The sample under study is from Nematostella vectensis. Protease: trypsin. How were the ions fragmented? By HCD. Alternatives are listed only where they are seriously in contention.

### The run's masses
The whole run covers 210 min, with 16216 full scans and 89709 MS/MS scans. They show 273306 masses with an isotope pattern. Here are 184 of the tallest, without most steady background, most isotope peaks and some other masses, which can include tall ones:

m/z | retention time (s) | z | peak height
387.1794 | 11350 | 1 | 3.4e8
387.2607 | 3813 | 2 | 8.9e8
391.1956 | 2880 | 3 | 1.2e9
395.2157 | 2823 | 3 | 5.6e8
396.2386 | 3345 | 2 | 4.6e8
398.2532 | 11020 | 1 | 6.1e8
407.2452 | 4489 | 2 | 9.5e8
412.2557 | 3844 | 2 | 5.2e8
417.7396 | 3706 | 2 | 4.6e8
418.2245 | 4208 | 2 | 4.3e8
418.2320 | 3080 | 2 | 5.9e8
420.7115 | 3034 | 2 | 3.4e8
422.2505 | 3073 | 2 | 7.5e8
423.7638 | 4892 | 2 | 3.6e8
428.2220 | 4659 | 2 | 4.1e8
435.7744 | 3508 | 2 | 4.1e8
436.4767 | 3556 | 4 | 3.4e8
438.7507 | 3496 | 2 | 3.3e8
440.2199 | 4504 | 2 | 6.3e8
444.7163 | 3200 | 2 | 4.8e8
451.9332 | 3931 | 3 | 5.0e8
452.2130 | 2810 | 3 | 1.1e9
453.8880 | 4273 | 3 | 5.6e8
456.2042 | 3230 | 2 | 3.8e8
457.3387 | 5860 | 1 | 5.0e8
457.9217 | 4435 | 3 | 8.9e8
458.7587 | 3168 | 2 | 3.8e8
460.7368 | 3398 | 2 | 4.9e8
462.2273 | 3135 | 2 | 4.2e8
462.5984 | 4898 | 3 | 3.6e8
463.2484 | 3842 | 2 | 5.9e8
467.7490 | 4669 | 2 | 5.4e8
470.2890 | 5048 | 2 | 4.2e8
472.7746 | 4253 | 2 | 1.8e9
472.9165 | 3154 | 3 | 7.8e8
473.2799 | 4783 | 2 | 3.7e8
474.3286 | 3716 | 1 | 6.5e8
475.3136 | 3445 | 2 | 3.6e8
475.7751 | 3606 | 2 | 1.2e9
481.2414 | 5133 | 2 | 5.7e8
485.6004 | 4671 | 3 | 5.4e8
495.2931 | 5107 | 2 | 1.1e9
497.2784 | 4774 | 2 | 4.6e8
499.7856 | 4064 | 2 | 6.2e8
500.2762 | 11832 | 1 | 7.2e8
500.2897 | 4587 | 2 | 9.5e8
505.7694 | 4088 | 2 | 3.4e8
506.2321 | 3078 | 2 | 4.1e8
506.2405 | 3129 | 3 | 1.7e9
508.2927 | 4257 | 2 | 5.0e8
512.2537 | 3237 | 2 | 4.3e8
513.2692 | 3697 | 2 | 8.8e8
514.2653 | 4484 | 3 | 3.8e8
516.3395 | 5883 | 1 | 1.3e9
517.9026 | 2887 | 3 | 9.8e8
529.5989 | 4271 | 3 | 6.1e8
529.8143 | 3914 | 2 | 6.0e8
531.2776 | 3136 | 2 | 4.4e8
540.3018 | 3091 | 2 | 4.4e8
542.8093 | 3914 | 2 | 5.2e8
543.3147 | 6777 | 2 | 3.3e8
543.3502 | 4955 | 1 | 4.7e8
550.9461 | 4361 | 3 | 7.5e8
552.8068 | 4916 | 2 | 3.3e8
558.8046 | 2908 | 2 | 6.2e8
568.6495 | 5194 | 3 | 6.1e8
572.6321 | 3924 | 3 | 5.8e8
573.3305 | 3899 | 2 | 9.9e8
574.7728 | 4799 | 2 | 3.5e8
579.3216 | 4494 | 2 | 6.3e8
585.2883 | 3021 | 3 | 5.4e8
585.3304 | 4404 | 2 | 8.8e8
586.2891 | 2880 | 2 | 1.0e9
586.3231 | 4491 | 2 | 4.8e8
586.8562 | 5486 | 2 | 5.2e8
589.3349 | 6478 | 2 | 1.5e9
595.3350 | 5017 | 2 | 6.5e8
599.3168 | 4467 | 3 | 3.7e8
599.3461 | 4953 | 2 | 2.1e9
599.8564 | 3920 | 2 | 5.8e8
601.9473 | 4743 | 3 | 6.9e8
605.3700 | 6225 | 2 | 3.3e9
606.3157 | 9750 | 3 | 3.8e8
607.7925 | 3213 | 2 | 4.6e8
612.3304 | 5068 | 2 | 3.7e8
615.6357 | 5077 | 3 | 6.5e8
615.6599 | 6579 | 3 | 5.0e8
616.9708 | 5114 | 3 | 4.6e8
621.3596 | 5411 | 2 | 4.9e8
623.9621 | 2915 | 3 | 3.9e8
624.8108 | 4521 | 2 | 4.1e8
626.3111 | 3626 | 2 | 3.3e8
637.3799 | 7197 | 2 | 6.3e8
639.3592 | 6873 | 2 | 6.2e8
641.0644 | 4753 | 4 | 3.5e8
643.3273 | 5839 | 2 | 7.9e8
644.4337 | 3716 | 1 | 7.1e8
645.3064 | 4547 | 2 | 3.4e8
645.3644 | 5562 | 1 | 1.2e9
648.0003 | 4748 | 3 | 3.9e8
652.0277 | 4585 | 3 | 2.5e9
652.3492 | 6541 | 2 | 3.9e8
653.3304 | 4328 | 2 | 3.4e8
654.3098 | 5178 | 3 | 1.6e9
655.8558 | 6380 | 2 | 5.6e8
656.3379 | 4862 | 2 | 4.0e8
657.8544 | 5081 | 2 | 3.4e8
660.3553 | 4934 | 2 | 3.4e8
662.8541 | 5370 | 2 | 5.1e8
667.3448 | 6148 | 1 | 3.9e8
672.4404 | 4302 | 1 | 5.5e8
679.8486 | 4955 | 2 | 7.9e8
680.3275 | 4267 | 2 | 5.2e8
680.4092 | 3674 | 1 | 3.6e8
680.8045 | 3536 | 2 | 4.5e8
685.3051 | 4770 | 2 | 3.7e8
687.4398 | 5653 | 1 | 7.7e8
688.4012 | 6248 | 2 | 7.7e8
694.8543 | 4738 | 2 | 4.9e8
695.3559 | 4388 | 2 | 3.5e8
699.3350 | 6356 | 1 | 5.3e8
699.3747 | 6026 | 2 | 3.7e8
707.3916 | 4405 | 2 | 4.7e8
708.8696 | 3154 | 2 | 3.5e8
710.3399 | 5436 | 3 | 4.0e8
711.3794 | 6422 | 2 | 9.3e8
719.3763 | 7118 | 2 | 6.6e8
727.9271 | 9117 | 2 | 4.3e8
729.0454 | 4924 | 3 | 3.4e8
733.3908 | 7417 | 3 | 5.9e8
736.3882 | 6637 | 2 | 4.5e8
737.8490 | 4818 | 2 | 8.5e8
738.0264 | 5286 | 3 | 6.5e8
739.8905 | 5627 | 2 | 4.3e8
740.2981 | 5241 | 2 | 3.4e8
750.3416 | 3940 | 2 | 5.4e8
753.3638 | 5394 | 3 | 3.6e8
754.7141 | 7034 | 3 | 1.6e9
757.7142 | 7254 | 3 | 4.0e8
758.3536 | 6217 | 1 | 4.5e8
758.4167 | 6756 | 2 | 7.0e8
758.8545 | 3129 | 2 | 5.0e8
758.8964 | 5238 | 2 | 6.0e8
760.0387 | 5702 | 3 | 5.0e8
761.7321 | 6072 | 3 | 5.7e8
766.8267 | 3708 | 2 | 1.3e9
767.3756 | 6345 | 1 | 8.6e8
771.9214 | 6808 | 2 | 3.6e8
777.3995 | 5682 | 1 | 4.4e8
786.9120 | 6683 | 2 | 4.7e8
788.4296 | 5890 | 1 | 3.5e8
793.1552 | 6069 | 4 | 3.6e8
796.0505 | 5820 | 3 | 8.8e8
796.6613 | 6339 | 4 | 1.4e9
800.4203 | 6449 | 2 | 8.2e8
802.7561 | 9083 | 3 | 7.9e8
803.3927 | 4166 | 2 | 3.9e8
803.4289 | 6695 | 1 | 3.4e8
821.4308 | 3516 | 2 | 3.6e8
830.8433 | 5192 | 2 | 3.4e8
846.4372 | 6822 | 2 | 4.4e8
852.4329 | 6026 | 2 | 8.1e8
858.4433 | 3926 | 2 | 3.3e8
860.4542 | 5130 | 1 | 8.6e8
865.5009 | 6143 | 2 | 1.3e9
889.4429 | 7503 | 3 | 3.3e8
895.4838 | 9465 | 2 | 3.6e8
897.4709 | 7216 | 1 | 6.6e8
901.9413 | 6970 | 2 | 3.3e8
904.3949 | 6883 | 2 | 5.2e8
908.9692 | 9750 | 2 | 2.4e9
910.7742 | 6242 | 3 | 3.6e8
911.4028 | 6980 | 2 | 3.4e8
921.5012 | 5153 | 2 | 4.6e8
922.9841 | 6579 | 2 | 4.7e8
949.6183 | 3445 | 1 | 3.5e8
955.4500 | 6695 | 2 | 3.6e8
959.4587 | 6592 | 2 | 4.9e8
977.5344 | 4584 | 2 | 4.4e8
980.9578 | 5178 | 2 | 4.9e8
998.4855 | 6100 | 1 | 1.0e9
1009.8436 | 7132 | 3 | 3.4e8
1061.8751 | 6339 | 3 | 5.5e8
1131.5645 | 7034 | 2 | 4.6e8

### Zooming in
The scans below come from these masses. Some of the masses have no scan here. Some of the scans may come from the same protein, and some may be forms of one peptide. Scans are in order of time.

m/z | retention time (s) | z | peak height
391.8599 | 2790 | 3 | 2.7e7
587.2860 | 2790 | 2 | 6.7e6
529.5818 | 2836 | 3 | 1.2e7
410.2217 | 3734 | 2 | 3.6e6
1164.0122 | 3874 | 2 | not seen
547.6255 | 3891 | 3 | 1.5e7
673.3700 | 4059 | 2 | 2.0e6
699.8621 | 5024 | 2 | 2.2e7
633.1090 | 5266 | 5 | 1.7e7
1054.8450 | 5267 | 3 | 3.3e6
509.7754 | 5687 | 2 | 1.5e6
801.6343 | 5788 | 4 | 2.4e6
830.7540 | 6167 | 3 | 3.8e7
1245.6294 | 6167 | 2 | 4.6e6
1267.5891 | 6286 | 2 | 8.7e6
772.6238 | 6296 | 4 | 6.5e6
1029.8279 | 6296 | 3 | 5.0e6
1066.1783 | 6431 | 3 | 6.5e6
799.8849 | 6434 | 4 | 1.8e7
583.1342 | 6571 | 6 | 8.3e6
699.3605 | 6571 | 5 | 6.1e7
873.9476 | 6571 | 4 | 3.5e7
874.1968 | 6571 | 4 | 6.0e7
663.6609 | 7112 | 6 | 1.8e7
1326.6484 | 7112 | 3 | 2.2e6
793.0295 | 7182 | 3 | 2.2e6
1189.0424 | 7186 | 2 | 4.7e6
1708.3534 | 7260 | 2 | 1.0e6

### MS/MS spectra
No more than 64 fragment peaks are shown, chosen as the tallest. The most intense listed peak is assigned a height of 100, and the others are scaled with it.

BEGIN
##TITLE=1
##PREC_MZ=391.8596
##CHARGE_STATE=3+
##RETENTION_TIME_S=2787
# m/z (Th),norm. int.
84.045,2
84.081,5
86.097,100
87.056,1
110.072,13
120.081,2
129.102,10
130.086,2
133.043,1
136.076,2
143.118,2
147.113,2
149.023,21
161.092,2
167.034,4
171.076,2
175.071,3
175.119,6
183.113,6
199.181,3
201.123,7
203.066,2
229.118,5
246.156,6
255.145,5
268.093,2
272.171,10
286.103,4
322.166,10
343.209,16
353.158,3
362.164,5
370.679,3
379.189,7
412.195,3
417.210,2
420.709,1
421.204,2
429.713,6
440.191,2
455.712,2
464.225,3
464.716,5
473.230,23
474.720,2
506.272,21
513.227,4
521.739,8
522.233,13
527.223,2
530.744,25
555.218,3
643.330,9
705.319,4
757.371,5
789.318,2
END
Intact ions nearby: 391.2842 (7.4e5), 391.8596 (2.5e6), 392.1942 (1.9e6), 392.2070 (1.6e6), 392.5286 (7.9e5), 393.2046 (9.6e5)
Peak labels: 175.12 is y1 | 272.17 is y2 | 343.21 is y3 | 506.27 is y4 | 643.33 is y5 | 322.17 is y5²⁺ | 757.37 is y6 | 379.19 is y6²⁺ | 429.71 is y7²⁺ | 473.23 is y8²⁺ | 530.74 is y9²⁺ | 229.12 is b2 | 255.15 is y2-NH3 | 370.68 is y6-NH3²⁺ | 420.71 is y7-H2O²⁺ | 421.20 is y7-NH3²⁺ | 464.23 is y8-H2O²⁺ | 464.72 is y8-NH3²⁺ | 521.74 is y9-H2O²⁺ | 522.23 is y9-NH3²⁺ | 513.23 is b5-H2O | 201.12 is a2 | 175.07 is int. DS-CO | 203.07 is int. DS | 353.16 is int. TNH | 440.19 is int. STNH | 86.10 is L/I immonium | 87.06 is N immonium | 110.07 is H immonium | 136.08 is Y immonium
Peptide matches: {"IDSTNHYAPR": "very strong"}
Protein: Tudor domain-containing protein (NEMVEDRAFT_v1g248415, A7T0X8)

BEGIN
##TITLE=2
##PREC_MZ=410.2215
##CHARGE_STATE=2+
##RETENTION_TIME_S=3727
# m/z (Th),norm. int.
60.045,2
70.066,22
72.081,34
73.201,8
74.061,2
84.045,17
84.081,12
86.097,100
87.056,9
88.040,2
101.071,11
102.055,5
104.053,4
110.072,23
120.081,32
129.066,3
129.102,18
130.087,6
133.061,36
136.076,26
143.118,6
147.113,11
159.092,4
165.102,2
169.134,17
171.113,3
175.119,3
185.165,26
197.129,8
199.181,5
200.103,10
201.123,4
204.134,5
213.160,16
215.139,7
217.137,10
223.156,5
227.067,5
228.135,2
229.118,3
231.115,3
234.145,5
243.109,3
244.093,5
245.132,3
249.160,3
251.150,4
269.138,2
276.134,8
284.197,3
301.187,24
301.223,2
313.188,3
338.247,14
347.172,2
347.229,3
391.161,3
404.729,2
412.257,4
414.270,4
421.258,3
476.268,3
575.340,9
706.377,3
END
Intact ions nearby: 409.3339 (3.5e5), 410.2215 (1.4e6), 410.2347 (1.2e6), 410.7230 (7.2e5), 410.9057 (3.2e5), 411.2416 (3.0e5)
Peak labels: -
Peptide matches: none found

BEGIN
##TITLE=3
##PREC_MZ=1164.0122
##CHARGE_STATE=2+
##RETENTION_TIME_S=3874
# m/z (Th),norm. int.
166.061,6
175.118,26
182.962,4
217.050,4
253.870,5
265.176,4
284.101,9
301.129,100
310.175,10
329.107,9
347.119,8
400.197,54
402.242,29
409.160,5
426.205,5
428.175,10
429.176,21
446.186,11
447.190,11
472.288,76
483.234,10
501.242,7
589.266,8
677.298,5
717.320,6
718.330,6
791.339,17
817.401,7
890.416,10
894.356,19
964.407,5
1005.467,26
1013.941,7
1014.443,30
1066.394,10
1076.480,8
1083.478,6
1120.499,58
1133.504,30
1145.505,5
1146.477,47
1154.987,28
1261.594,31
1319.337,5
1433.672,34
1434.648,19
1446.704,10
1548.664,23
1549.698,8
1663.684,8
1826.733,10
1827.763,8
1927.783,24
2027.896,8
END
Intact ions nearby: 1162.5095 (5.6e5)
Peak labels: 175.12 is y1 | 402.24 is y3 | 677.30 is y5 | 791.34 is y6 | 890.42 is y7 | 1076.48 is y8 | 1133.50 is y9 | 1261.59 is y10 | 1433.67 is y12 | 717.32 is y12²⁺ | 1548.66 is y13 | 1663.68 is y14 | 1826.73 is y15 | 1927.78 is y16 | 964.41 is y16²⁺ | 1013.94 is y17²⁺ | 301.13 is b2 | 400.20 is b3 | 501.24 is b4 | 894.36 is b7 | 1066.39 is b9 | 483.23 is b4-H2O | 1154.99 is precursor-H2O²⁺
Peptide matches: {"YHVTYDDGDKGWVNC(cam)DQVR": "very strong"}
Protein: Tudor domain-containing protein (NEMVEDRAFT_v1g248415, A7T0X8)

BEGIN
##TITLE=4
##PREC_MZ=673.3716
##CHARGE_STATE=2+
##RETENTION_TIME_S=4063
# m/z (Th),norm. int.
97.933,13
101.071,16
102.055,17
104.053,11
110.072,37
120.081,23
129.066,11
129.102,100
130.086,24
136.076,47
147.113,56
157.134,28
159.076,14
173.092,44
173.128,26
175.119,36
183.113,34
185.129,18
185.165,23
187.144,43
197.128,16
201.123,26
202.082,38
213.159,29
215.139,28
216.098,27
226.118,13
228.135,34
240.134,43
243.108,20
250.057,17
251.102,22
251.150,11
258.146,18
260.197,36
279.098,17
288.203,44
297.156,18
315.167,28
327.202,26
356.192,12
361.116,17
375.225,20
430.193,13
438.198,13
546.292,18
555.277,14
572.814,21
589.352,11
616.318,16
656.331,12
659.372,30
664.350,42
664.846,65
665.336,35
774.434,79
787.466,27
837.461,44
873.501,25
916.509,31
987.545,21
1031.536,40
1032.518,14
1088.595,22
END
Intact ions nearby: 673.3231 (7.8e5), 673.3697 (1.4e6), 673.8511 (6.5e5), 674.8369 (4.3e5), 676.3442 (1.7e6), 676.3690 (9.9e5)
Peak labels: 147.11 is y1 | 260.20 is y2 | 375.23 is y3 | 589.35 is y5 | 774.43 is y7 | 873.50 is y8 | 987.55 is y9 | 1088.60 is y10 | 159.08 is b2 | 258.15 is b3 | 129.10 is y1-H2O | 130.09 is y1-NH3 | 240.13 is b3-H2O | 555.28 is b6-NH3 | 297.16 is int. VTN-H2O | 315.17 is int. VTN | 101.07 is Q immonium
Peptide matches: {"GTVTNVGQTIDIK": "very strong"}
Protein: Tudor domain-containing protein (NEMVEDRAFT_v1g248415, A7T0X8)

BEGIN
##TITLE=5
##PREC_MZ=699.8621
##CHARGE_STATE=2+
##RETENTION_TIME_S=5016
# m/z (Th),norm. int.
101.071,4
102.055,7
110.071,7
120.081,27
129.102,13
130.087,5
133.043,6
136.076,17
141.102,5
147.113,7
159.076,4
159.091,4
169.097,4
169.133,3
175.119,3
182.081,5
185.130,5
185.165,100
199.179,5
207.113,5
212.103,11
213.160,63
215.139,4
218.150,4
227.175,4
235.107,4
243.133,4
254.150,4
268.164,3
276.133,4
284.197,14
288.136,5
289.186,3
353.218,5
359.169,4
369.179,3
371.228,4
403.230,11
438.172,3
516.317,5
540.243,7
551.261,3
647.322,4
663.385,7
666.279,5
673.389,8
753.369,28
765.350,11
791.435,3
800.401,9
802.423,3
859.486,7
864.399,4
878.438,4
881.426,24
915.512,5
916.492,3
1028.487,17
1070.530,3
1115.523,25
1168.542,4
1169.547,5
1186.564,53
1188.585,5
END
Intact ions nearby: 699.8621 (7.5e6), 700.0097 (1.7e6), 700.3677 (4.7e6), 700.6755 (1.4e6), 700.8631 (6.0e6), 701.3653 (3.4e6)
Peak labels: 182.08 is y1 | 540.24 is y4 | 753.37 is y6 | 881.43 is y7 | 1028.49 is y8 | 1115.52 is y9 | 1186.56 is y10 | 213.16 is b2 | 284.20 is b3 | 371.23 is b4 | 859.49 is b8 | 864.40 is y7-NH3 | 1169.55 is y10-NH3 | 353.22 is b4-H2O | 185.17 is a2 | 159.08 is int. AS | 185.13 is int. IA | 207.11 is int. SF-CO | 212.10 is int. PN | 235.11 is int. SF | 276.13 is int. FQ | 359.17 is int. PNF | 101.07 is Q immonium | 120.08 is F immonium | 136.08 is Y immonium
Peptide matches: {"VIASFQGRPNFY": "very strong"}
Protein: Tudor domain-containing protein (NEMVEDRAFT_v1g248415, A7T0X8)

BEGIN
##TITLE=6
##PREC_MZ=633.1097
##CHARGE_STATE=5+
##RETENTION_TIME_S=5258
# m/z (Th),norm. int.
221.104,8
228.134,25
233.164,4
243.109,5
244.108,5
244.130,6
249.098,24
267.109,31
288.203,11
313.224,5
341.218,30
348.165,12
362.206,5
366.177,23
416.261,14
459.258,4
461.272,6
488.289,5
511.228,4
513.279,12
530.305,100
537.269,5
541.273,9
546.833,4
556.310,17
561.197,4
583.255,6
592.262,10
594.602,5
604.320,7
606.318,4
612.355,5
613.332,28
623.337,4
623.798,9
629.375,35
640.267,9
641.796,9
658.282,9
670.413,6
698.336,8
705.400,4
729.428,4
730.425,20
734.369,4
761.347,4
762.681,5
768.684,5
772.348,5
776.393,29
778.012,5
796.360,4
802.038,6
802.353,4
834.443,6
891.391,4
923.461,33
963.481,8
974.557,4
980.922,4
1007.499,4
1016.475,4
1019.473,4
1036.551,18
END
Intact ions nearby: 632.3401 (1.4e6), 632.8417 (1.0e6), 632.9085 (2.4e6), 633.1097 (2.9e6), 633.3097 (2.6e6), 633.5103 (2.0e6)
Peak labels: 288.20 is y2 | 416.26 is y3 | 530.31 is y4 | 629.38 is y5 | 730.43 is y6 | 267.11 is b2 | 366.18 is b3 | 658.28 is b5 | 592.26 is b9²⁺ | 641.80 is b10²⁺ | 698.34 is b11²⁺ | 980.92 is b16²⁺ | 778.01 is b19³⁺ | 513.28 is y4-NH3 | 249.10 is b2-H2O | 348.17 is b3-H2O | 511.23 is b4-H2O | 640.27 is b5-H2O | 583.26 is b9-H2O²⁺ | 243.11 is int. NQ | 244.11 is int. GW | 244.13 is int. DK
Peptide matches: {"EHVYEPQYHVIYDDGDKGWVTVNQLR at M+1": "very strong"}
Protein: Tudor domain-containing protein (NEMVEDRAFT_v1g248415, A7T0X8)

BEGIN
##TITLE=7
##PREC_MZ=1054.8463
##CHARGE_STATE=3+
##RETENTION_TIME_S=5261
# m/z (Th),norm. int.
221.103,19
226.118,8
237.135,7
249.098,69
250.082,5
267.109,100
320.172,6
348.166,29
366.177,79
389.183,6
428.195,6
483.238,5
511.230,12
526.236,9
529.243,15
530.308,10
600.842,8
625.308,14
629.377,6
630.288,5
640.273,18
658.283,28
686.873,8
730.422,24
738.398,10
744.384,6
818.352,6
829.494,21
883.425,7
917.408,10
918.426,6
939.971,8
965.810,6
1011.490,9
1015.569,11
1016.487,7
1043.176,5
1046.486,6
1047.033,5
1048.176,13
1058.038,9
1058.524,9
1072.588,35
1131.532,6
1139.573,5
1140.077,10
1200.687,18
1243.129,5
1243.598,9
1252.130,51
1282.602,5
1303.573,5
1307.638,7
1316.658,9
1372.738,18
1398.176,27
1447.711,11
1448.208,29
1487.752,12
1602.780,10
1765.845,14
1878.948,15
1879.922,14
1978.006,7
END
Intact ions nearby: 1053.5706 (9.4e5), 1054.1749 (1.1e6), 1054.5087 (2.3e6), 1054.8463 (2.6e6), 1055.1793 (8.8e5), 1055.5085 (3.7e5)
Peak labels: 530.31 is y4 | 629.38 is y5 | 730.42 is y6 | 829.49 is y7 | 1015.57 is y8 | 1072.59 is y9 | 1200.69 is y10 | 600.84 is y10²⁺ | 1372.74 is y12 | 686.87 is y12²⁺ | 1487.75 is y13 | 744.38 is y13²⁺ | 1602.78 is y14 | 1765.85 is y15 | 883.43 is y15²⁺ | 1878.95 is y16 | 939.97 is y16²⁺ | 1978.01 is y17 | 1058.04 is y18²⁺ | 1139.57 is y19²⁺ | 1252.13 is y21²⁺ | 1316.66 is y22²⁺ | 1398.18 is y23²⁺ | 1447.71 is y24²⁺ | 267.11 is b2 | 366.18 is b3 | 529.24 is b4 | 658.28 is b5 | 1282.60 is b10 | 1243.13 is y21-H2O²⁺ | 1243.60 is y21-NH3²⁺ | 1307.64 is y22-H2O²⁺ | 249.10 is b2-H2O | 348.17 is b3-H2O | 511.23 is b4-H2O | 640.27 is b5-H2O | 630.29 is a5 | 1048.18 is precursor-H2O³⁺ | 226.12 is int. PQ | 237.14 is int. HV | 389.18 is int. PQY | 625.31 is int. PQYHV | 738.40 is int. PQYHVI | 1140.08 is y19²⁺+i | 1448.21 is y24²⁺+i
Peptide matches: {"EHVYEPQYHVIYDDGDKGWVTVNQLR at M+2": "very strong"}
Protein: Tudor domain-containing protein (NEMVEDRAFT_v1g248415, A7T0X8)

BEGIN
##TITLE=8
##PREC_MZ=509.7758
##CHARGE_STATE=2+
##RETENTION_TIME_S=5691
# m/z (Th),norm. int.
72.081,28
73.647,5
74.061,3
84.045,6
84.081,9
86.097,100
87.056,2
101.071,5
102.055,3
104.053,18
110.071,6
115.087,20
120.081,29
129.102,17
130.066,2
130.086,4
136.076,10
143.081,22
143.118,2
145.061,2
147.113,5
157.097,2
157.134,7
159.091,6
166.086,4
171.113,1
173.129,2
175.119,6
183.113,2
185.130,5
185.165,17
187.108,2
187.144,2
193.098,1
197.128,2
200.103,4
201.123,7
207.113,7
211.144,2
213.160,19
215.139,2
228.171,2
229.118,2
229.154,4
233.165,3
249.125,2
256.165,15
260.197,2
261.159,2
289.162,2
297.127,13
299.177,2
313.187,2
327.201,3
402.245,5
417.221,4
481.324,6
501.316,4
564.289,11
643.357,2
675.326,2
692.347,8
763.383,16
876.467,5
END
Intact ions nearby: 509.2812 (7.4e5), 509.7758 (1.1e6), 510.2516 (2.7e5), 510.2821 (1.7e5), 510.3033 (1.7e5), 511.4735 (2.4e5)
Peak labels: 175.12 is y1 | 289.16 is y2 | 417.22 is y3 | 564.29 is y4 | 692.35 is y5 | 763.38 is y6 | 876.47 is y7 | 143.08 is b1 | 256.17 is b2 | 327.20 is b3 | 675.33 is y5-NH3 | 115.09 is a1 | 228.17 is a2 | 157.13 is int. IA-CO | 185.13 is int. IA | 200.10 is int. AQ | 313.19 is int. IAQ | 72.08 is V immonium | 84.05 is Q-NH3 immonium | 86.10 is L/I immonium | 87.06 is N immonium | 101.07 is Q immonium | 120.08 is F immonium
Peptide matches: {"(carb)-VIAQFQNR": "strong"}
Protein: Tudor domain-containing protein (NEMVEDRAFT_v1g248415, A7T0X8)

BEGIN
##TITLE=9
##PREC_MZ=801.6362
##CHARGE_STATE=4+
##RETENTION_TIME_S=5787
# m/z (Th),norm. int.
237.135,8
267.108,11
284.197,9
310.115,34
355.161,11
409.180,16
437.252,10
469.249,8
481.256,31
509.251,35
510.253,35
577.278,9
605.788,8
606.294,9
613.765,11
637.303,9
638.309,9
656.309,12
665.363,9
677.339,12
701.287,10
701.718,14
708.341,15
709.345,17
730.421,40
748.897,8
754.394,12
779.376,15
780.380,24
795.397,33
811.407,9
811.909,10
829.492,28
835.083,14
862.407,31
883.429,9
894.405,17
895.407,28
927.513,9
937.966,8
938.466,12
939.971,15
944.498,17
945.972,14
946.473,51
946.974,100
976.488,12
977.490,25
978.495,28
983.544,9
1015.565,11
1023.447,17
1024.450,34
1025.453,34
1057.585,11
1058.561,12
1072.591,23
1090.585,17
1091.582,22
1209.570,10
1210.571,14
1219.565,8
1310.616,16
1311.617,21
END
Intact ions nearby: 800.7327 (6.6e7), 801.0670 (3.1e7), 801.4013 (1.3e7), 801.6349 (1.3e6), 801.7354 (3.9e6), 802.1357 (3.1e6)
Peak labels: 730.42 is y6 | 829.49 is y7 | 1015.57 is y8 | 1072.59 is y9 | 883.43 is y15²⁺ | 939.97 is y16²⁺ | 835.08 is y21³⁺ | 310.12 is b2 | 409.18 is b3 | 701.29 is b5 | 613.77 is b9²⁺
Peptide matches: {"(carb)-EHVYEPQYHVIYDDGDKGWVTVNQLR": "very weak"}
Protein: Tudor domain-containing protein (NEMVEDRAFT_v1g248415, A7T0X8), if the peptide is right

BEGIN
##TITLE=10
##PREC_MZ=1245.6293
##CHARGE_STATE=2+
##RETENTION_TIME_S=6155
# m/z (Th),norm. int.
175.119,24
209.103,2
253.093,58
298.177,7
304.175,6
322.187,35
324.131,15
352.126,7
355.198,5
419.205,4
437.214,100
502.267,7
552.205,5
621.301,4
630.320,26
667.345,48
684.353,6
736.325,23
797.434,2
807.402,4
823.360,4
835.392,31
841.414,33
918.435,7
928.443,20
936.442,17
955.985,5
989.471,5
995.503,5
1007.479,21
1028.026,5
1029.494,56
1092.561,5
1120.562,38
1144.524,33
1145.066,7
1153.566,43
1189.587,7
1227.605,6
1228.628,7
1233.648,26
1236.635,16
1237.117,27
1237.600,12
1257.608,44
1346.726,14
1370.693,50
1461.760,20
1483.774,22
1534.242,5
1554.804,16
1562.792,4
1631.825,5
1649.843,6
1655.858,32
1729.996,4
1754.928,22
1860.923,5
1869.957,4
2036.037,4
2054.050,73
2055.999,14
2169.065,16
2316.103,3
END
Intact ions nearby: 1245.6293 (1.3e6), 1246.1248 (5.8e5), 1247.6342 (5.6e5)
Peak labels: 175.12 is y1 | 630.32 is y6 | 841.41 is y8 | 928.44 is y9 | 1029.49 is y10 | 1144.52 is y11 | 1257.61 is y12 | 1370.69 is y13 | 1483.77 is y14 | 1554.80 is y15 | 1655.86 is y16 | 1754.93 is y17 | 1869.96 is y18 | 2054.05 is y20 | 2169.07 is y21 | 1153.57 is y22²⁺ | 322.19 is b3 | 437.21 is b4 | 621.30 is b6 | 736.33 is b7 | 835.39 is b8 | 936.44 is b9 | 1007.48 is b10 | 1120.56 is b11 | 1233.65 is b12 | 1346.73 is b13 | 1461.76 is b14 | 1562.79 is b15 | 1649.84 is b16 | 1860.92 is b18 | 2036.04 is y20-H2O | 304.18 is b3-H2O | 419.21 is b4-H2O | 918.44 is b9-H2O | 989.47 is b10-H2O | 1631.83 is b16-H2O | 807.40 is a8 | 1092.56 is a11 | 1237.12 is precursor-NH3²⁺ | 209.10 is int. AH | 253.09 is int. HD | 324.13 is int. AHD
Peptide matches: {"IAHDPSDVTAIILDTSPNPGSVDR": "very strong"}
Protein: Tudor domain-containing protein (NEMVEDRAFT_v1g248415, A7T0X8)

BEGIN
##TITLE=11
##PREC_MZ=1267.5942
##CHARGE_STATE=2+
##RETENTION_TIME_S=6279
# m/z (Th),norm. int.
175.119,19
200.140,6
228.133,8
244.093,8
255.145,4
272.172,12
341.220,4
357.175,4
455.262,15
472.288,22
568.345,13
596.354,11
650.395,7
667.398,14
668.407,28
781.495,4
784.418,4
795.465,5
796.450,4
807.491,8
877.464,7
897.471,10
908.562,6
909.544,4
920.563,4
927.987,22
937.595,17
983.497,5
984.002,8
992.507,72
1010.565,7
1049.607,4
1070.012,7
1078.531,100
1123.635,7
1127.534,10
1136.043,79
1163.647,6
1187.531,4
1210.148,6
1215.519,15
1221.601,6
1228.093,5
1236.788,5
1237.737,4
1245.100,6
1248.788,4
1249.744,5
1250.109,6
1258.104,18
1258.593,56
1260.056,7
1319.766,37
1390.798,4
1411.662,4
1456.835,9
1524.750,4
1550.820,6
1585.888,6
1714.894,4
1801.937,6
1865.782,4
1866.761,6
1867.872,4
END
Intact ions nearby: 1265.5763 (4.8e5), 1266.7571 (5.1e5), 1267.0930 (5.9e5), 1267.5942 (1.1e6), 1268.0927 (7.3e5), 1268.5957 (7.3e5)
Peak labels: 175.12 is y1 | 472.29 is y4 | 668.41 is y6 | 937.60 is y8 | 784.42 is y13²⁺ | 877.46 is y14²⁺ | 927.99 is y15²⁺ | 992.51 is y16²⁺ | 1078.53 is y18²⁺ | 1136.04 is y19²⁺ | 1865.78 is b15 | 455.26 is y4-NH3 | 650.40 is y6-H2O | 807.49 is y7-NH3 | 920.56 is y8-NH3 | 1049.61 is y9-NH3 | 1163.65 is y10-NH3 | 1550.82 is y13-NH3 | 983.50 is y16-H2O²⁺ | 984.00 is y16-NH3²⁺ | 1070.01 is y18-NH3²⁺ | 200.14 is int. NL-CO | 228.13 is int. NL | 244.09 is int. NE | 357.18 is int. LNE
Peptide matches: {"FDDGDETWC(cam)NLNEIRPVPLSR at M+1": "very strong"}
Protein: Tudor domain-containing protein (NEMVEDRAFT_v1g248415, A7T0X8)

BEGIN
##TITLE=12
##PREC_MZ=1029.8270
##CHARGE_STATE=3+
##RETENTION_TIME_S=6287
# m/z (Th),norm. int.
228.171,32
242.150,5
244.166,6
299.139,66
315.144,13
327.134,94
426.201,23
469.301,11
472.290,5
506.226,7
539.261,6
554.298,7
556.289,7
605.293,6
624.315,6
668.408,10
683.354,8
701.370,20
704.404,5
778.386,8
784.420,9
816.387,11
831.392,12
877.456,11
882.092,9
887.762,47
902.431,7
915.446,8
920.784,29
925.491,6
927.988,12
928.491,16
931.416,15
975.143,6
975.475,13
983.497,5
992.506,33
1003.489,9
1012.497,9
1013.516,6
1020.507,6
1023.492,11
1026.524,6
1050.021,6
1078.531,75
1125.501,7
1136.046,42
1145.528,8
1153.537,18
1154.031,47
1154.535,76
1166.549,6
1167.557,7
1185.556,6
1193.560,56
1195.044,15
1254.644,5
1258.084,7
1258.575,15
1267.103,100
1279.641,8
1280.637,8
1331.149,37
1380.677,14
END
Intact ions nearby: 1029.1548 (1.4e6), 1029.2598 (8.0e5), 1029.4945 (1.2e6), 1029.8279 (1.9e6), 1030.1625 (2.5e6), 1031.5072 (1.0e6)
Peak labels: 472.29 is y4 | 668.41 is y6 | 469.30 is y8²⁺ | 704.40 is y12²⁺ | 784.42 is y13²⁺ | 877.46 is y14²⁺ | 927.99 is y15²⁺ | 992.51 is y16²⁺ | 1050.02 is y17²⁺ | 1078.53 is y18²⁺ | 1136.05 is y19²⁺ | 1193.56 is y20²⁺ | 1267.10 is y21²⁺ | 1331.15 is y22²⁺ | 887.76 is y22³⁺ | 1380.68 is y23²⁺ | 920.78 is y23³⁺ | 975.14 is y24³⁺ | 327.13 is b2 | 426.20 is b3 | 554.30 is b4 | 701.37 is b5 | 816.39 is b6 | 931.42 is b7 | 1258.58 is b20²⁺ | 983.50 is y16-H2O²⁺ | 1258.08 is y21-H2O²⁺ | 683.35 is b5-H2O | 299.14 is a2 | 1023.49 is precursor-H2O³⁺ | 228.17 is int. VK | 506.23 is int. KFDD | 928.49 is y15²⁺+i | 975.48 is y24³⁺+i
Peptide matches: {"YYVKFDDGDETWC(cam)NLNEIRPVPLSR at M+1": "very strong"}
Protein: Tudor domain-containing protein (NEMVEDRAFT_v1g248415, A7T0X8)

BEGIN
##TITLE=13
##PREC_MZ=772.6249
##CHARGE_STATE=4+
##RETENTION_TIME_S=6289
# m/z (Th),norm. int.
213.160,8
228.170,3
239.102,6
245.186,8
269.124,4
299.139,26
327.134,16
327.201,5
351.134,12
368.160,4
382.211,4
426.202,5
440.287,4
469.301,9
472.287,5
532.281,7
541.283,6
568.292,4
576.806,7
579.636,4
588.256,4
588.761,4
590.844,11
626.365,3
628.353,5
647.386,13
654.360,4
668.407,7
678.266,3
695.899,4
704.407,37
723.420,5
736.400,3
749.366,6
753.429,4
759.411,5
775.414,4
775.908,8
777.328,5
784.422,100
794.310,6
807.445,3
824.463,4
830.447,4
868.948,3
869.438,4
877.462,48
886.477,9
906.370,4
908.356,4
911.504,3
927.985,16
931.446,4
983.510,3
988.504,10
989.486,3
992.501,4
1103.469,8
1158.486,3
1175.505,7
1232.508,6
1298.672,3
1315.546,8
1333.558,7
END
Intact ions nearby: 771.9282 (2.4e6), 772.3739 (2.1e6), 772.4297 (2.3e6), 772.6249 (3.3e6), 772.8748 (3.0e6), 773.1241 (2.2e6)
Peak labels: 472.29 is y4 | 668.41 is y6 | 469.30 is y8²⁺ | 590.84 is y10²⁺ | 647.39 is y11²⁺ | 704.41 is y12²⁺ | 784.42 is y13²⁺ | 877.46 is y14²⁺ | 927.99 is y15²⁺ | 992.50 is y16²⁺ | 327.13 is b2 | 426.20 is b3 | 1103.47 is b9 | 1232.51 is b10 | 1333.56 is b11 | 695.90 is y12-NH3²⁺ | 775.41 is y13-H2O²⁺ | 775.91 is y13-NH3²⁺ | 868.95 is y14-NH3²⁺ | 983.51 is y16-H2O²⁺ | 1315.55 is b11-H2O | 299.14 is a2 | 228.17 is int. VK
Peptide matches: {"YYVKFDDGDETWC(cam)NLNEIRPVPLSR at M+1": "very strong"}
Protein: Tudor domain-containing protein (NEMVEDRAFT_v1g248415, A7T0X8)

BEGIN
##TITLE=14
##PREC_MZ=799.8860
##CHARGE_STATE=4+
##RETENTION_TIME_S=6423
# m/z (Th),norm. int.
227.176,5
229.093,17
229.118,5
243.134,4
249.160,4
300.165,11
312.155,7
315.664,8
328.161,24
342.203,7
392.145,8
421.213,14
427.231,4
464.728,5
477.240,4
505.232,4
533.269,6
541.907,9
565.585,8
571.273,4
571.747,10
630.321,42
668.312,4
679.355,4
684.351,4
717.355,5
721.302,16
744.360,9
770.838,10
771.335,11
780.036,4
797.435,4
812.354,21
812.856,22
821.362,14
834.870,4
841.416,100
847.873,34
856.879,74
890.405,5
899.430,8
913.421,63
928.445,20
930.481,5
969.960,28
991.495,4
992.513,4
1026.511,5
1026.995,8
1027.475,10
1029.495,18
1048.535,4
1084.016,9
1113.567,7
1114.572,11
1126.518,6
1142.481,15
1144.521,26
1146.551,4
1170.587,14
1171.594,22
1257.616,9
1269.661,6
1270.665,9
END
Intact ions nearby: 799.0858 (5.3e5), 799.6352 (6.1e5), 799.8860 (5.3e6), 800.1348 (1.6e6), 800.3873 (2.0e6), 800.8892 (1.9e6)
Peak labels: 533.27 is y5 | 630.32 is y6 | 315.66 is y6²⁺ | 744.36 is y7 | 841.42 is y8 | 421.21 is y8²⁺ | 928.45 is y9 | 464.73 is y9²⁺ | 1029.50 is y10 | 1144.52 is y11 | 1257.62 is y12 | 890.41 is b8 | 1142.48 is b10 | 571.75 is b10²⁺ | 721.30 is b13²⁺ | 770.84 is b14²⁺ | 821.36 is b15²⁺ | 856.88 is b16²⁺ | 913.42 is b17²⁺ | 969.96 is b18²⁺ | 1026.51 is b19²⁺ | 1084.02 is b20²⁺ | 1126.52 is y11-H2O | 505.23 is b9-H2O²⁺ | 812.35 is b15-H2O²⁺ | 812.86 is b15-NH3²⁺ | 847.87 is b16-H2O²⁺ | 227.18 is int. II | 229.12 is int. LD | 342.20 is int. ILD | 571.27 is int. PSDVTA | 771.34 is b14²⁺+i
Peptide matches: {"FDDGDRIAHDPSDVTAIILDTSPNPGSVDR at M+1": "very strong"}
Protein: Tudor domain-containing protein (NEMVEDRAFT_v1g248415, A7T0X8)

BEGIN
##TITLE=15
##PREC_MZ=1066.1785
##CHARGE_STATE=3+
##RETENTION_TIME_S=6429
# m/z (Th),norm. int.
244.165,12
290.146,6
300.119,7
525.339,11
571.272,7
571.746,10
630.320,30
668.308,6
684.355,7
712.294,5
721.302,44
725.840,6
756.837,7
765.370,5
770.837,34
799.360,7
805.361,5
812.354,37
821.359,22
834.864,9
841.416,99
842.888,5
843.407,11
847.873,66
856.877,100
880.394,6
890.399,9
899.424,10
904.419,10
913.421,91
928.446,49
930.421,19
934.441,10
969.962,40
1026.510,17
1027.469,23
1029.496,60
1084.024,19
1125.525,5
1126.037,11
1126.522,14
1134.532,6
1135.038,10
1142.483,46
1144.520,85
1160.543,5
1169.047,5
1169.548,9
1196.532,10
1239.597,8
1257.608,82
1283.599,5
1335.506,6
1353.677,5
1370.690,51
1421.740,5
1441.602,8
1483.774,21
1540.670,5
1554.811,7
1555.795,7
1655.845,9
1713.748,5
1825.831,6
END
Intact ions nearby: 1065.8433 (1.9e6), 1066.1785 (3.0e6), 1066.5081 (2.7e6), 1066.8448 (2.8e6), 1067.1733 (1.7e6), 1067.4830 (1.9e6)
Peak labels: 290.15 is y2 | 630.32 is y6 | 841.42 is y8 | 928.45 is y9 | 1029.50 is y10 | 1144.52 is y11 | 1257.61 is y12 | 1370.69 is y13 | 1483.77 is y14 | 1554.81 is y15 | 1655.85 is y16 | 890.40 is b8 | 1142.48 is b10 | 571.75 is b10²⁺ | 1441.60 is b13 | 721.30 is b13²⁺ | 1540.67 is b14 | 770.84 is b14²⁺ | 821.36 is b15²⁺ | 856.88 is b16²⁺ | 1825.83 is b17 | 913.42 is b17²⁺ | 969.96 is b18²⁺ | 1026.51 is b19²⁺ | 1084.02 is b20²⁺ | 1134.53 is b21²⁺ | 1283.60 is b24²⁺ | 1239.60 is y12-H2O | 712.29 is b13-H2O²⁺ | 812.35 is b15-H2O²⁺ | 847.87 is b16-H2O²⁺ | 904.42 is b17-H2O²⁺ | 1126.04 is b21-NH3²⁺ | 1169.05 is b22-H2O²⁺ | 1169.55 is b22-NH3²⁺ | 300.12 is int. DPS | 571.27 is int. PSDVTA | 1135.04 is b21²⁺+i
Peptide matches: {"FDDGDRIAHDPSDVTAIILDTSPNPGSVDR at M+1": "very strong"}
Protein: Tudor domain-containing protein (NEMVEDRAFT_v1g248415, A7T0X8)

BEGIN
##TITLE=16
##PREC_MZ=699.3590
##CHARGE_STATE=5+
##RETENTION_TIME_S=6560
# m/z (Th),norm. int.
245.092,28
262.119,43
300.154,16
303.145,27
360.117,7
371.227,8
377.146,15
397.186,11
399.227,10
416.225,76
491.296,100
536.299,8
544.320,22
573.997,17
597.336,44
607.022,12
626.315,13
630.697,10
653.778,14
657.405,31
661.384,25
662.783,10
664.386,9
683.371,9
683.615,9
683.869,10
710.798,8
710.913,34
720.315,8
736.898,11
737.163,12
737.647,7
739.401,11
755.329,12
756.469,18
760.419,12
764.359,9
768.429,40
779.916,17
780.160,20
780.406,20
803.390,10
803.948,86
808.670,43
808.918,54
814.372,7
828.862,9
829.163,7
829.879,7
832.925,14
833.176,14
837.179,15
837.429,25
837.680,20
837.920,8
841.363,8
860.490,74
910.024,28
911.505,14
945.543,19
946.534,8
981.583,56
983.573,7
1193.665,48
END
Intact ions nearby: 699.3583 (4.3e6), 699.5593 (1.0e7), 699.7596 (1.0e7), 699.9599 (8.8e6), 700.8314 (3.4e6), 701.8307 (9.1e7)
Peak labels: 416.23 is y4 | 544.32 is y5 | 657.41 is y6 | 756.47 is y7 | 981.58 is y9 | 491.30 is y9²⁺ | 1193.67 is y11 | 597.34 is y11²⁺ | 661.38 is y12²⁺ | 710.91 is y13²⁺ | 768.43 is y14²⁺ | 803.95 is y15²⁺ | 536.30 is y15³⁺ | 860.49 is y16²⁺ | 574.00 is y16³⁺ | 910.02 is y17²⁺ | 607.02 is y17³⁺ | 945.54 is y18²⁺ | 630.70 is y18³⁺ | 664.39 is y19³⁺ | 262.12 is b2 | 377.15 is b3 | 245.09 is b2-NH3 | 360.12 is b3-NH3 | 828.86 is b16-H2O²⁺ | 300.15 is int. DIA
Peptide matches: {"FNDGDTISHDIADTTAVLADVKPDPQVLKPGSR": "very strong"}
Protein: Tudor domain-containing protein (NEMVEDRAFT_v1g248415, A7T0X8)

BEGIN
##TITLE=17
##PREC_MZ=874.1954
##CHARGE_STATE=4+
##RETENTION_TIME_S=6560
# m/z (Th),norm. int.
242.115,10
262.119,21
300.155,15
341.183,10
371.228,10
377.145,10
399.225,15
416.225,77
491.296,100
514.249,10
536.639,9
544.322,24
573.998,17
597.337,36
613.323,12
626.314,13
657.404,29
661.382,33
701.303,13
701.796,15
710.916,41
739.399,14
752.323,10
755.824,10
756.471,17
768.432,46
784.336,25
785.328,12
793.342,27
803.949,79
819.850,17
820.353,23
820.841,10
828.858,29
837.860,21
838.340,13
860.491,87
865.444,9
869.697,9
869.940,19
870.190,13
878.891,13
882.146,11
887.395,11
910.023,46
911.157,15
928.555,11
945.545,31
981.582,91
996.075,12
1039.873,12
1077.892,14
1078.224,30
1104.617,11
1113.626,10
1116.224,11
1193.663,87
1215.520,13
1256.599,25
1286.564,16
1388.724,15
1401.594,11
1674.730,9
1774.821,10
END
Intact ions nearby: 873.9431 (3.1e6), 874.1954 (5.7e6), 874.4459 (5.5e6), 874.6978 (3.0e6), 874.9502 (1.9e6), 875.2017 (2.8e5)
Peak labels: 416.23 is y4 | 544.32 is y5 | 657.40 is y6 | 756.47 is y7 | 981.58 is y9 | 491.30 is y9²⁺ | 1193.66 is y11 | 597.34 is y11²⁺ | 661.38 is y12²⁺ | 710.92 is y13²⁺ | 768.43 is y14²⁺ | 803.95 is y15²⁺ | 860.49 is y16²⁺ | 574.00 is y16³⁺ | 910.02 is y17²⁺ | 945.55 is y18²⁺ | 996.08 is y19²⁺ | 262.12 is b2 | 377.15 is b3 | 1215.52 is b11 | 1286.56 is b12 | 1401.59 is b13 | 701.30 is b13²⁺ | 1674.73 is b16 | 837.86 is b16²⁺ | 887.40 is b17²⁺ | 1256.60 is b24²⁺ | 793.34 is b15-H2O²⁺ | 828.86 is b16-H2O²⁺ | 878.89 is b17-NH3²⁺ | 869.70 is precursor-NH3⁴⁺ | 242.12 is int. PGS | 300.16 is int. DIA | 341.18 is int. KPD | 399.23 is int. VLAD | 869.94 is precursor-NH3⁴⁺+i | 870.19 is precursor-NH3⁴⁺+2i
Peptide matches: {"FNDGDTISHDIADTTAVLADVKPDPQVLKPGSR at M+1": "very strong"}
Protein: Tudor domain-containing protein (NEMVEDRAFT_v1g248415, A7T0X8)

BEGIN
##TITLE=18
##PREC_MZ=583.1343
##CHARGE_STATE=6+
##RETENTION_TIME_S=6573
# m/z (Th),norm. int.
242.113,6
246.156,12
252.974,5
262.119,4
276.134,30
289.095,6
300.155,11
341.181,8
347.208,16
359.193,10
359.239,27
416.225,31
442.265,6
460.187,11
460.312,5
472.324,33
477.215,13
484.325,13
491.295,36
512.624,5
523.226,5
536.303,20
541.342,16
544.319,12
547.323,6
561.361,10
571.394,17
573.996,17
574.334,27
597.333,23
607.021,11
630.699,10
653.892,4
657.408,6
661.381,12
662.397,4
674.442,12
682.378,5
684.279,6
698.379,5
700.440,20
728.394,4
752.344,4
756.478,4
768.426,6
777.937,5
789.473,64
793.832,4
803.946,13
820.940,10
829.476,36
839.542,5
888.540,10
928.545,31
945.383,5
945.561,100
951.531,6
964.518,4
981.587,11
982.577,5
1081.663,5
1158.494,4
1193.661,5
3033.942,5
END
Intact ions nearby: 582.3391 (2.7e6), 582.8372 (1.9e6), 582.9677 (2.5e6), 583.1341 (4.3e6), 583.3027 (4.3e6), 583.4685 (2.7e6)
Peak labels: 416.23 is y4 | 544.32 is y5 | 657.41 is y6 | 756.48 is y7 | 981.59 is y9 | 491.30 is y9²⁺ | 1193.66 is y11 | 597.33 is y11²⁺ | 661.38 is y12²⁺ | 768.43 is y14²⁺ | 512.62 is y14³⁺ | 803.95 is y15²⁺ | 536.30 is y15³⁺ | 574.00 is y16³⁺ | 607.02 is y17³⁺ | 630.70 is y18³⁺ | 262.12 is b2 | 793.83 is b15-NH3²⁺ | 242.11 is int. PGS | 300.16 is int. DIA | 341.18 is int. KPD | 574.33 is y16³⁺+i
Peptide matches: {"FNDGDTISHDIADTTAVLADVKPDPQVLKPGSR at M+1": "strong"}
Protein: Tudor domain-containing protein (NEMVEDRAFT_v1g248415, A7T0X8)

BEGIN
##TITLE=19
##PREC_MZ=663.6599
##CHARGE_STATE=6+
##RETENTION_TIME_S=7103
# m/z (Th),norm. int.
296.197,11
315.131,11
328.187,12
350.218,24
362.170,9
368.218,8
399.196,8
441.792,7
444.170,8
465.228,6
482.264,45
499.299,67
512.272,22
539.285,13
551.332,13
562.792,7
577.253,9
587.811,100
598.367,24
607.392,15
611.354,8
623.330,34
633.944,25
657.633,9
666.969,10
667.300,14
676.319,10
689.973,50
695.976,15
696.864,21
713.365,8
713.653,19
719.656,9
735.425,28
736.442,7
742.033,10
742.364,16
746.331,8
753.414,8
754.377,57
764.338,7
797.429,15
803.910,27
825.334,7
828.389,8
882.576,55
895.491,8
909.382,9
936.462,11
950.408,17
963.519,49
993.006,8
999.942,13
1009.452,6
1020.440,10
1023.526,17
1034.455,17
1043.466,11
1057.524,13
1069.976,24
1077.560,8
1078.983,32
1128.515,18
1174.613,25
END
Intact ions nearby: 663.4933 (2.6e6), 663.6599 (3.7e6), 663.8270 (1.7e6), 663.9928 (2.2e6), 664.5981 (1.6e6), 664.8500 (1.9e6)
Peak labels: 499.30 is y5 | 598.37 is y6 | 735.43 is y7 | 368.22 is y7²⁺ | 963.52 is y9 | 482.26 is y9²⁺ | 1077.56 is y10 | 539.29 is y10²⁺ | 1174.61 is y11 | 587.81 is y11²⁺ | 623.33 is y12²⁺ | 696.86 is y13²⁺ | 754.38 is y14²⁺ | 803.91 is y15²⁺ | 350.22 is b3 | 713.37 is b6 | 828.39 is b7 | 950.41 is b17²⁺ | 633.94 is b17³⁺ | 999.94 is b18²⁺ | 666.97 is b18³⁺ | 1043.47 is b19²⁺ | 695.98 is b19³⁺ | 1078.98 is b20²⁺ | 719.66 is b20³⁺ | 1034.46 is b19-H2O²⁺ | 1069.98 is b20-H2O²⁺ | 296.20 is int. VPV | 328.19 is int. LVD | 362.17 is int. VDF | 465.23 is int. PMHV | 577.25 is int. PNPMH | 676.32 is int. PNPMHV | 667.30 is b18³⁺+i
Peptide matches: {"IHVTFDDGDKVSHDMSDVSAVLVDFAPNPMHVPVGAR at M+2": "very strong"}
Protein: Tudor domain-containing protein (NEMVEDRAFT_v1g248415, A7T0X8)

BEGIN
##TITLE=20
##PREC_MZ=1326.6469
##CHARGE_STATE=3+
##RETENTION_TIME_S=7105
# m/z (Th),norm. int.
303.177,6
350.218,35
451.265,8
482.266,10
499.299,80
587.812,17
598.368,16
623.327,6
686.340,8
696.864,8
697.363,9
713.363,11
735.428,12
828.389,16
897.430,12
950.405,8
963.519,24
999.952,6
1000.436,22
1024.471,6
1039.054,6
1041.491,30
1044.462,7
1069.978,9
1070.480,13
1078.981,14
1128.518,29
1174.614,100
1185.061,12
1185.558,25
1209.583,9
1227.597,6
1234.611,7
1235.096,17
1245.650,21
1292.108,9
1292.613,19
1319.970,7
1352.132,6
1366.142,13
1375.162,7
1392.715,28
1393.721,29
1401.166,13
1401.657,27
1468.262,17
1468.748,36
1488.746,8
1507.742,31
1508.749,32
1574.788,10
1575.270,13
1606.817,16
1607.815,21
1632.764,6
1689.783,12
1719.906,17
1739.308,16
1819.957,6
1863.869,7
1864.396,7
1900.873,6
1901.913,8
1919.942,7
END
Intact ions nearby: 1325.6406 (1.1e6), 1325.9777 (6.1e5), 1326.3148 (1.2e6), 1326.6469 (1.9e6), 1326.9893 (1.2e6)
Peak labels: 303.18 is y3 | 499.30 is y5 | 598.37 is y6 | 735.43 is y7 | 963.52 is y9 | 482.27 is y9²⁺ | 1174.61 is y11 | 587.81 is y11²⁺ | 1245.65 is y12 | 623.33 is y12²⁺ | 1392.72 is y13 | 696.86 is y13²⁺ | 1507.74 is y14 | 1606.82 is y15 | 1719.91 is y16 | 350.22 is b3 | 451.27 is b4 | 713.36 is b6 | 828.39 is b7 | 1000.44 is b9 | 1128.52 is b10 | 1227.60 is b11 | 950.41 is b17²⁺ | 999.95 is b18²⁺ | 1078.98 is b20²⁺ | 1185.06 is b22²⁺ | 1292.11 is b24²⁺ | 1401.17 is b26²⁺ | 1366.14 is y26-NH3²⁺ | 1209.58 is b11-H2O | 1069.98 is b20-H2O²⁺ | 1070.48 is b20-NH3²⁺ | 1319.97 is precursor-NH3³⁺ | 697.36 is y13²⁺+i | 1185.56 is b22²⁺+i | 1292.61 is b24²⁺+i | 1393.72 is y13+i | 1401.66 is b26²⁺+i | 1508.75 is y14+i | 1607.82 is y15+i
Peptide matches: {"IHVTFDDGDKVSHDMSDVSAVLVDFAPNPMHVPVGAR at M+3": "very strong"}
Protein: Tudor domain-containing protein (NEMVEDRAFT_v1g248415, A7T0X8)

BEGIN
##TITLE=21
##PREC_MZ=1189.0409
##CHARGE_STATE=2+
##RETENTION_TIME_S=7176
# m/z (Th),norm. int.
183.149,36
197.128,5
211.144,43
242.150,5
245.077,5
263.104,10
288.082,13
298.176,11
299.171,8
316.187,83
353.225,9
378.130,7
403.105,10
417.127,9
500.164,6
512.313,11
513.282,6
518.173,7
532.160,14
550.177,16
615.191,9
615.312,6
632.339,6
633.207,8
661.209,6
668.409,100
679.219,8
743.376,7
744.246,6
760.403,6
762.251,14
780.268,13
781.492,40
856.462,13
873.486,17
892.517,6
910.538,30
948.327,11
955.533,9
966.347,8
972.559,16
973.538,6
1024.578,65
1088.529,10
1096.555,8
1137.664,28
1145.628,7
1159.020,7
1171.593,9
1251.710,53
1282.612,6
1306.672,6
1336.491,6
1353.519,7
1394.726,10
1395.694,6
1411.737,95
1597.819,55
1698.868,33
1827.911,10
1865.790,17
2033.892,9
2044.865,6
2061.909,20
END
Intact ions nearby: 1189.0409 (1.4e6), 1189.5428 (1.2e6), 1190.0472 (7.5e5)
Peak labels: 316.19 is y3 | 512.31 is y5 | 668.41 is y6 | 781.49 is y7 | 910.54 is y8 | 1024.58 is y9 | 1137.66 is y10 | 1251.71 is y11 | 1411.74 is y12 | 1597.82 is y13 | 1698.87 is y14 | 1827.91 is y15 | 263.10 is b2 | 378.13 is b3 | 550.18 is b5 | 679.22 is b6 | 780.27 is b7 | 966.35 is b8 | 1353.52 is b11 | 1865.79 is b15 | 2061.91 is b17 | 298.18 is y3-H2O | 892.52 is y8-H2O | 1394.73 is y12-NH3 | 661.21 is b6-H2O | 762.25 is b7-H2O | 948.33 is b8-H2O | 1336.49 is b11-NH3 | 2044.87 is b17-NH3 | 2033.89 is a17 | 183.15 is int. PL-CO | 197.13 is int. PV | 211.14 is int. PL | 245.08 is int. DE | 288.08 is int. DDG | 417.13 is int. DGDE | 513.28 is int. NEIR
Peptide matches: {"FDDGDETWC(cam)NLNEIRPVPLS": "very strong"}
Protein: Tudor domain-containing protein (NEMVEDRAFT_v1g248415, A7T0X8)

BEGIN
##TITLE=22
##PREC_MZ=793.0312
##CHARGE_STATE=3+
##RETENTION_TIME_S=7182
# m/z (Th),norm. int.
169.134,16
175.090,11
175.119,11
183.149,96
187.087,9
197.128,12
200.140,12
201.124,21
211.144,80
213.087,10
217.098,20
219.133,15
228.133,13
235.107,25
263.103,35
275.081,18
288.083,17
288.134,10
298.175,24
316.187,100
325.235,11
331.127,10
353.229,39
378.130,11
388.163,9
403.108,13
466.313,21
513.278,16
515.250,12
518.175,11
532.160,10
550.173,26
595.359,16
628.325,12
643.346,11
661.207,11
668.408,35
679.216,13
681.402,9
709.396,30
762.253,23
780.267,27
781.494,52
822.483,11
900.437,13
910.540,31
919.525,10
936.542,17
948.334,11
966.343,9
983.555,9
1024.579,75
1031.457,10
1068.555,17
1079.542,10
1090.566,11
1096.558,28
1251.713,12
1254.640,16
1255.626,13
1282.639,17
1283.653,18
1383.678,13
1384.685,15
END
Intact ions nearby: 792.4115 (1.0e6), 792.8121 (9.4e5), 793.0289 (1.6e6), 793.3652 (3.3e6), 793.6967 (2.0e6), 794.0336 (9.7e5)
The same neutral mass as scan 21, in a different charge state and at about the same time. The peaks in common include scan 21's b7, b8, y3, y6, y7, y8, y9 and y11.
Peak labels: 219.13 is y2 | 316.19 is y3 | 668.41 is y6 | 781.49 is y7 | 910.54 is y8 | 1024.58 is y9 | 1251.71 is y11 | 263.10 is b2 | 378.13 is b3 | 550.17 is b5 | 679.22 is b6 | 780.27 is b7 | 966.34 is b8 | 1031.46 is b17²⁺ | 201.12 is y2-H2O | 298.18 is y3-H2O | 532.16 is b5-H2O | 661.21 is b6-H2O | 762.25 is b7-H2O | 948.33 is b8-H2O | 235.11 is a2 | 169.13 is int. PV-CO | 183.15 is int. PL-CO | 197.13 is int. PV | 200.14 is int. NL-CO | 211.14 is int. PL | 228.13 is int. NL | 275.08 is int. C(cam)N | 288.08 is int. DDG | 288.13 is int. TW | 353.23 is int. RPV | 388.16 is int. C(cam)NL | 403.11 is int. DDGD | 466.31 is int. IRPV | 513.28 is int. NEIR
Peptide matches: {"FDDGDETWC(cam)NLNEIRPVPLS": "very strong"}
Protein: Tudor domain-containing protein (NEMVEDRAFT_v1g248415, A7T0X8)

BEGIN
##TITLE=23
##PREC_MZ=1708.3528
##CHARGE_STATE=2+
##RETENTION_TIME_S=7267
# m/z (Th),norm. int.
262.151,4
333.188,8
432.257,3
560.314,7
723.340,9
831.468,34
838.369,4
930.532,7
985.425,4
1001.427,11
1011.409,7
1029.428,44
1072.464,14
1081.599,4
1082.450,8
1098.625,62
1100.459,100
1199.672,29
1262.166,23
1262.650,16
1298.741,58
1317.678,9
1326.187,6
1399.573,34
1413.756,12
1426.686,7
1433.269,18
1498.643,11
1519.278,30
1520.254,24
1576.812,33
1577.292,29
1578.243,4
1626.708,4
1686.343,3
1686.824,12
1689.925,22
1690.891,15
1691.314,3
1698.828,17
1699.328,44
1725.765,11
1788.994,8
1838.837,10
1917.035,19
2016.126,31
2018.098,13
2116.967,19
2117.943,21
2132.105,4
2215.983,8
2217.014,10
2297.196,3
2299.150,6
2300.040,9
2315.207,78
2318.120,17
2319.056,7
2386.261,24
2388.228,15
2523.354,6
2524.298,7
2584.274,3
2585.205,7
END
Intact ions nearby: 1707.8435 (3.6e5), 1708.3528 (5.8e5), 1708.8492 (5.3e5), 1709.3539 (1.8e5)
Peak labels: 262.15 is y2 | 333.19 is y3 | 432.26 is y4 | 560.31 is y5 | 831.47 is y8 | 930.53 is y9 | 1098.63 is y11 | 1199.67 is y12 | 1298.74 is y13 | 1413.76 is y14 | 1576.81 is y15 | 1689.93 is y16 | 1788.99 is y17 | 1917.04 is y19 | 2016.13 is y20 | 2315.21 is y23 | 2386.26 is y24 | 2523.35 is y25 | 1262.17 is y25²⁺ | 1326.19 is y26²⁺ | 1433.27 is y28²⁺ | 1519.28 is y30²⁺ | 1029.43 is b9 | 1100.46 is b10 | 1399.57 is b13 | 1498.64 is b14 | 1626.71 is b16 | 1725.77 is b17 | 1838.84 is b18 | 2116.97 is b20 | 2215.98 is b21 | 1577.29 is b31²⁺ | 1081.60 is y11-NH3 | 2297.20 is y23-H2O | 1317.68 is y26-NH3²⁺ | 1011.41 is b9-H2O | 1082.45 is b10-H2O | 2300.04 is b22-NH3 | 1001.43 is a9 | 1072.46 is a10 | 1698.83 is precursor-H2O²⁺ | 1699.33 is precursor-NH3²⁺
Peptide matches: {"FDDGDTIQHAPSDVGAVIYDVTPAVGTIQVASR at M+1": "very strong"}
Protein: Tudor domain-containing protein (NEMVEDRAFT_v1g248415, A7T0X8)

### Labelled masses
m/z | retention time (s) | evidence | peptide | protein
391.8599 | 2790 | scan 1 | IDSTNHYAPR | Tudor domain-containing protein (A7T0X8)
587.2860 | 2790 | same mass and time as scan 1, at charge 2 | IDSTNHYAPR | Tudor domain-containing protein (A7T0X8)
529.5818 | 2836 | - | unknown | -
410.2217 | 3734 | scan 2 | unknown | -
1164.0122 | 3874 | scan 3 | YHVTYDDGDKGWVNC(cam)DQVR | Tudor domain-containing protein (A7T0X8)
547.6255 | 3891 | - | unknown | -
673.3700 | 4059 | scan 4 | GTVTNVGQTIDIK | Tudor domain-containing protein (A7T0X8)
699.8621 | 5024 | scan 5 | VIASFQGRPNFY | Tudor domain-containing protein (A7T0X8)
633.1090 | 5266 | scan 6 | EHVYEPQYHVIYDDGDKGWVTVNQLR at M+1 | Tudor domain-containing protein (A7T0X8)
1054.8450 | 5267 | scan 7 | EHVYEPQYHVIYDDGDKGWVTVNQLR at M+2 | Tudor domain-containing protein (A7T0X8)
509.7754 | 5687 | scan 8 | (carb)-VIAQFQNR | Tudor domain-containing protein (A7T0X8)
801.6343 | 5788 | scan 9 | (carb)-EHVYEPQYHVIYDDGDKGWVTVNQLR (only a guess) | Tudor domain-containing protein (A7T0X8), if the peptide is right
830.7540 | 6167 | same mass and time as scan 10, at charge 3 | IAHDPSDVTAIILDTSPNPGSVDR | Tudor domain-containing protein (A7T0X8)
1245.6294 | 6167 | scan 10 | IAHDPSDVTAIILDTSPNPGSVDR | Tudor domain-containing protein (A7T0X8)
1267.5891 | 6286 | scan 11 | FDDGDETWC(cam)NLNEIRPVPLSR at M+1 | Tudor domain-containing protein (A7T0X8)
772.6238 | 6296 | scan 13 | YYVKFDDGDETWC(cam)NLNEIRPVPLSR at M+1 | Tudor domain-containing protein (A7T0X8)
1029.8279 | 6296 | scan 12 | YYVKFDDGDETWC(cam)NLNEIRPVPLSR at M+1 | Tudor domain-containing protein (A7T0X8)
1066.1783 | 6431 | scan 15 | FDDGDRIAHDPSDVTAIILDTSPNPGSVDR at M+1 | Tudor domain-containing protein (A7T0X8)
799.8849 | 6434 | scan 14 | FDDGDRIAHDPSDVTAIILDTSPNPGSVDR at M+1 | Tudor domain-containing protein (A7T0X8)
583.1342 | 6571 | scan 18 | FNDGDTISHDIADTTAVLADVKPDPQVLKPGSR at M+1 | Tudor domain-containing protein (A7T0X8)
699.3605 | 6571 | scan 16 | FNDGDTISHDIADTTAVLADVKPDPQVLKPGSR | Tudor domain-containing protein (A7T0X8)
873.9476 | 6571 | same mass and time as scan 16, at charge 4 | FNDGDTISHDIADTTAVLADVKPDPQVLKPGSR | Tudor domain-containing protein (A7T0X8)
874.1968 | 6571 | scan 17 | FNDGDTISHDIADTTAVLADVKPDPQVLKPGSR at M+1 | Tudor domain-containing protein (A7T0X8)
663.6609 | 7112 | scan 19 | IHVTFDDGDKVSHDMSDVSAVLVDFAPNPMHVPVGAR at M+2 | Tudor domain-containing protein (A7T0X8)
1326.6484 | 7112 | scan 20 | IHVTFDDGDKVSHDMSDVSAVLVDFAPNPMHVPVGAR at M+3 | Tudor domain-containing protein (A7T0X8)
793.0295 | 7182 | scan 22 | FDDGDETWC(cam)NLNEIRPVPLS | Tudor domain-containing protein (A7T0X8)
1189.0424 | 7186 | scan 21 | FDDGDETWC(cam)NLNEIRPVPLS | Tudor domain-containing protein (A7T0X8)
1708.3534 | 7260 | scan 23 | FDDGDTIQHAPSDVGAVIYDVTPAVGTIQVASR at M+1 | Tudor domain-containing protein (A7T0X8)

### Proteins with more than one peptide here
- Scans 1, 3, 4, 5, 6, 7, 8, 10, 11, 12, 13, 14, 15, 16, 17, 18, 19, 20, 21, 22 and 23: 14 peptides of Tudor domain-containing protein (NEMVEDRAFT_v1g248415, A7T0X8). These scans cover residues 81-121, 193-238, 267-291, 320-368, 375-403, 441-470 and 495-520 of its 747 residues. Scan 9 may belong here too.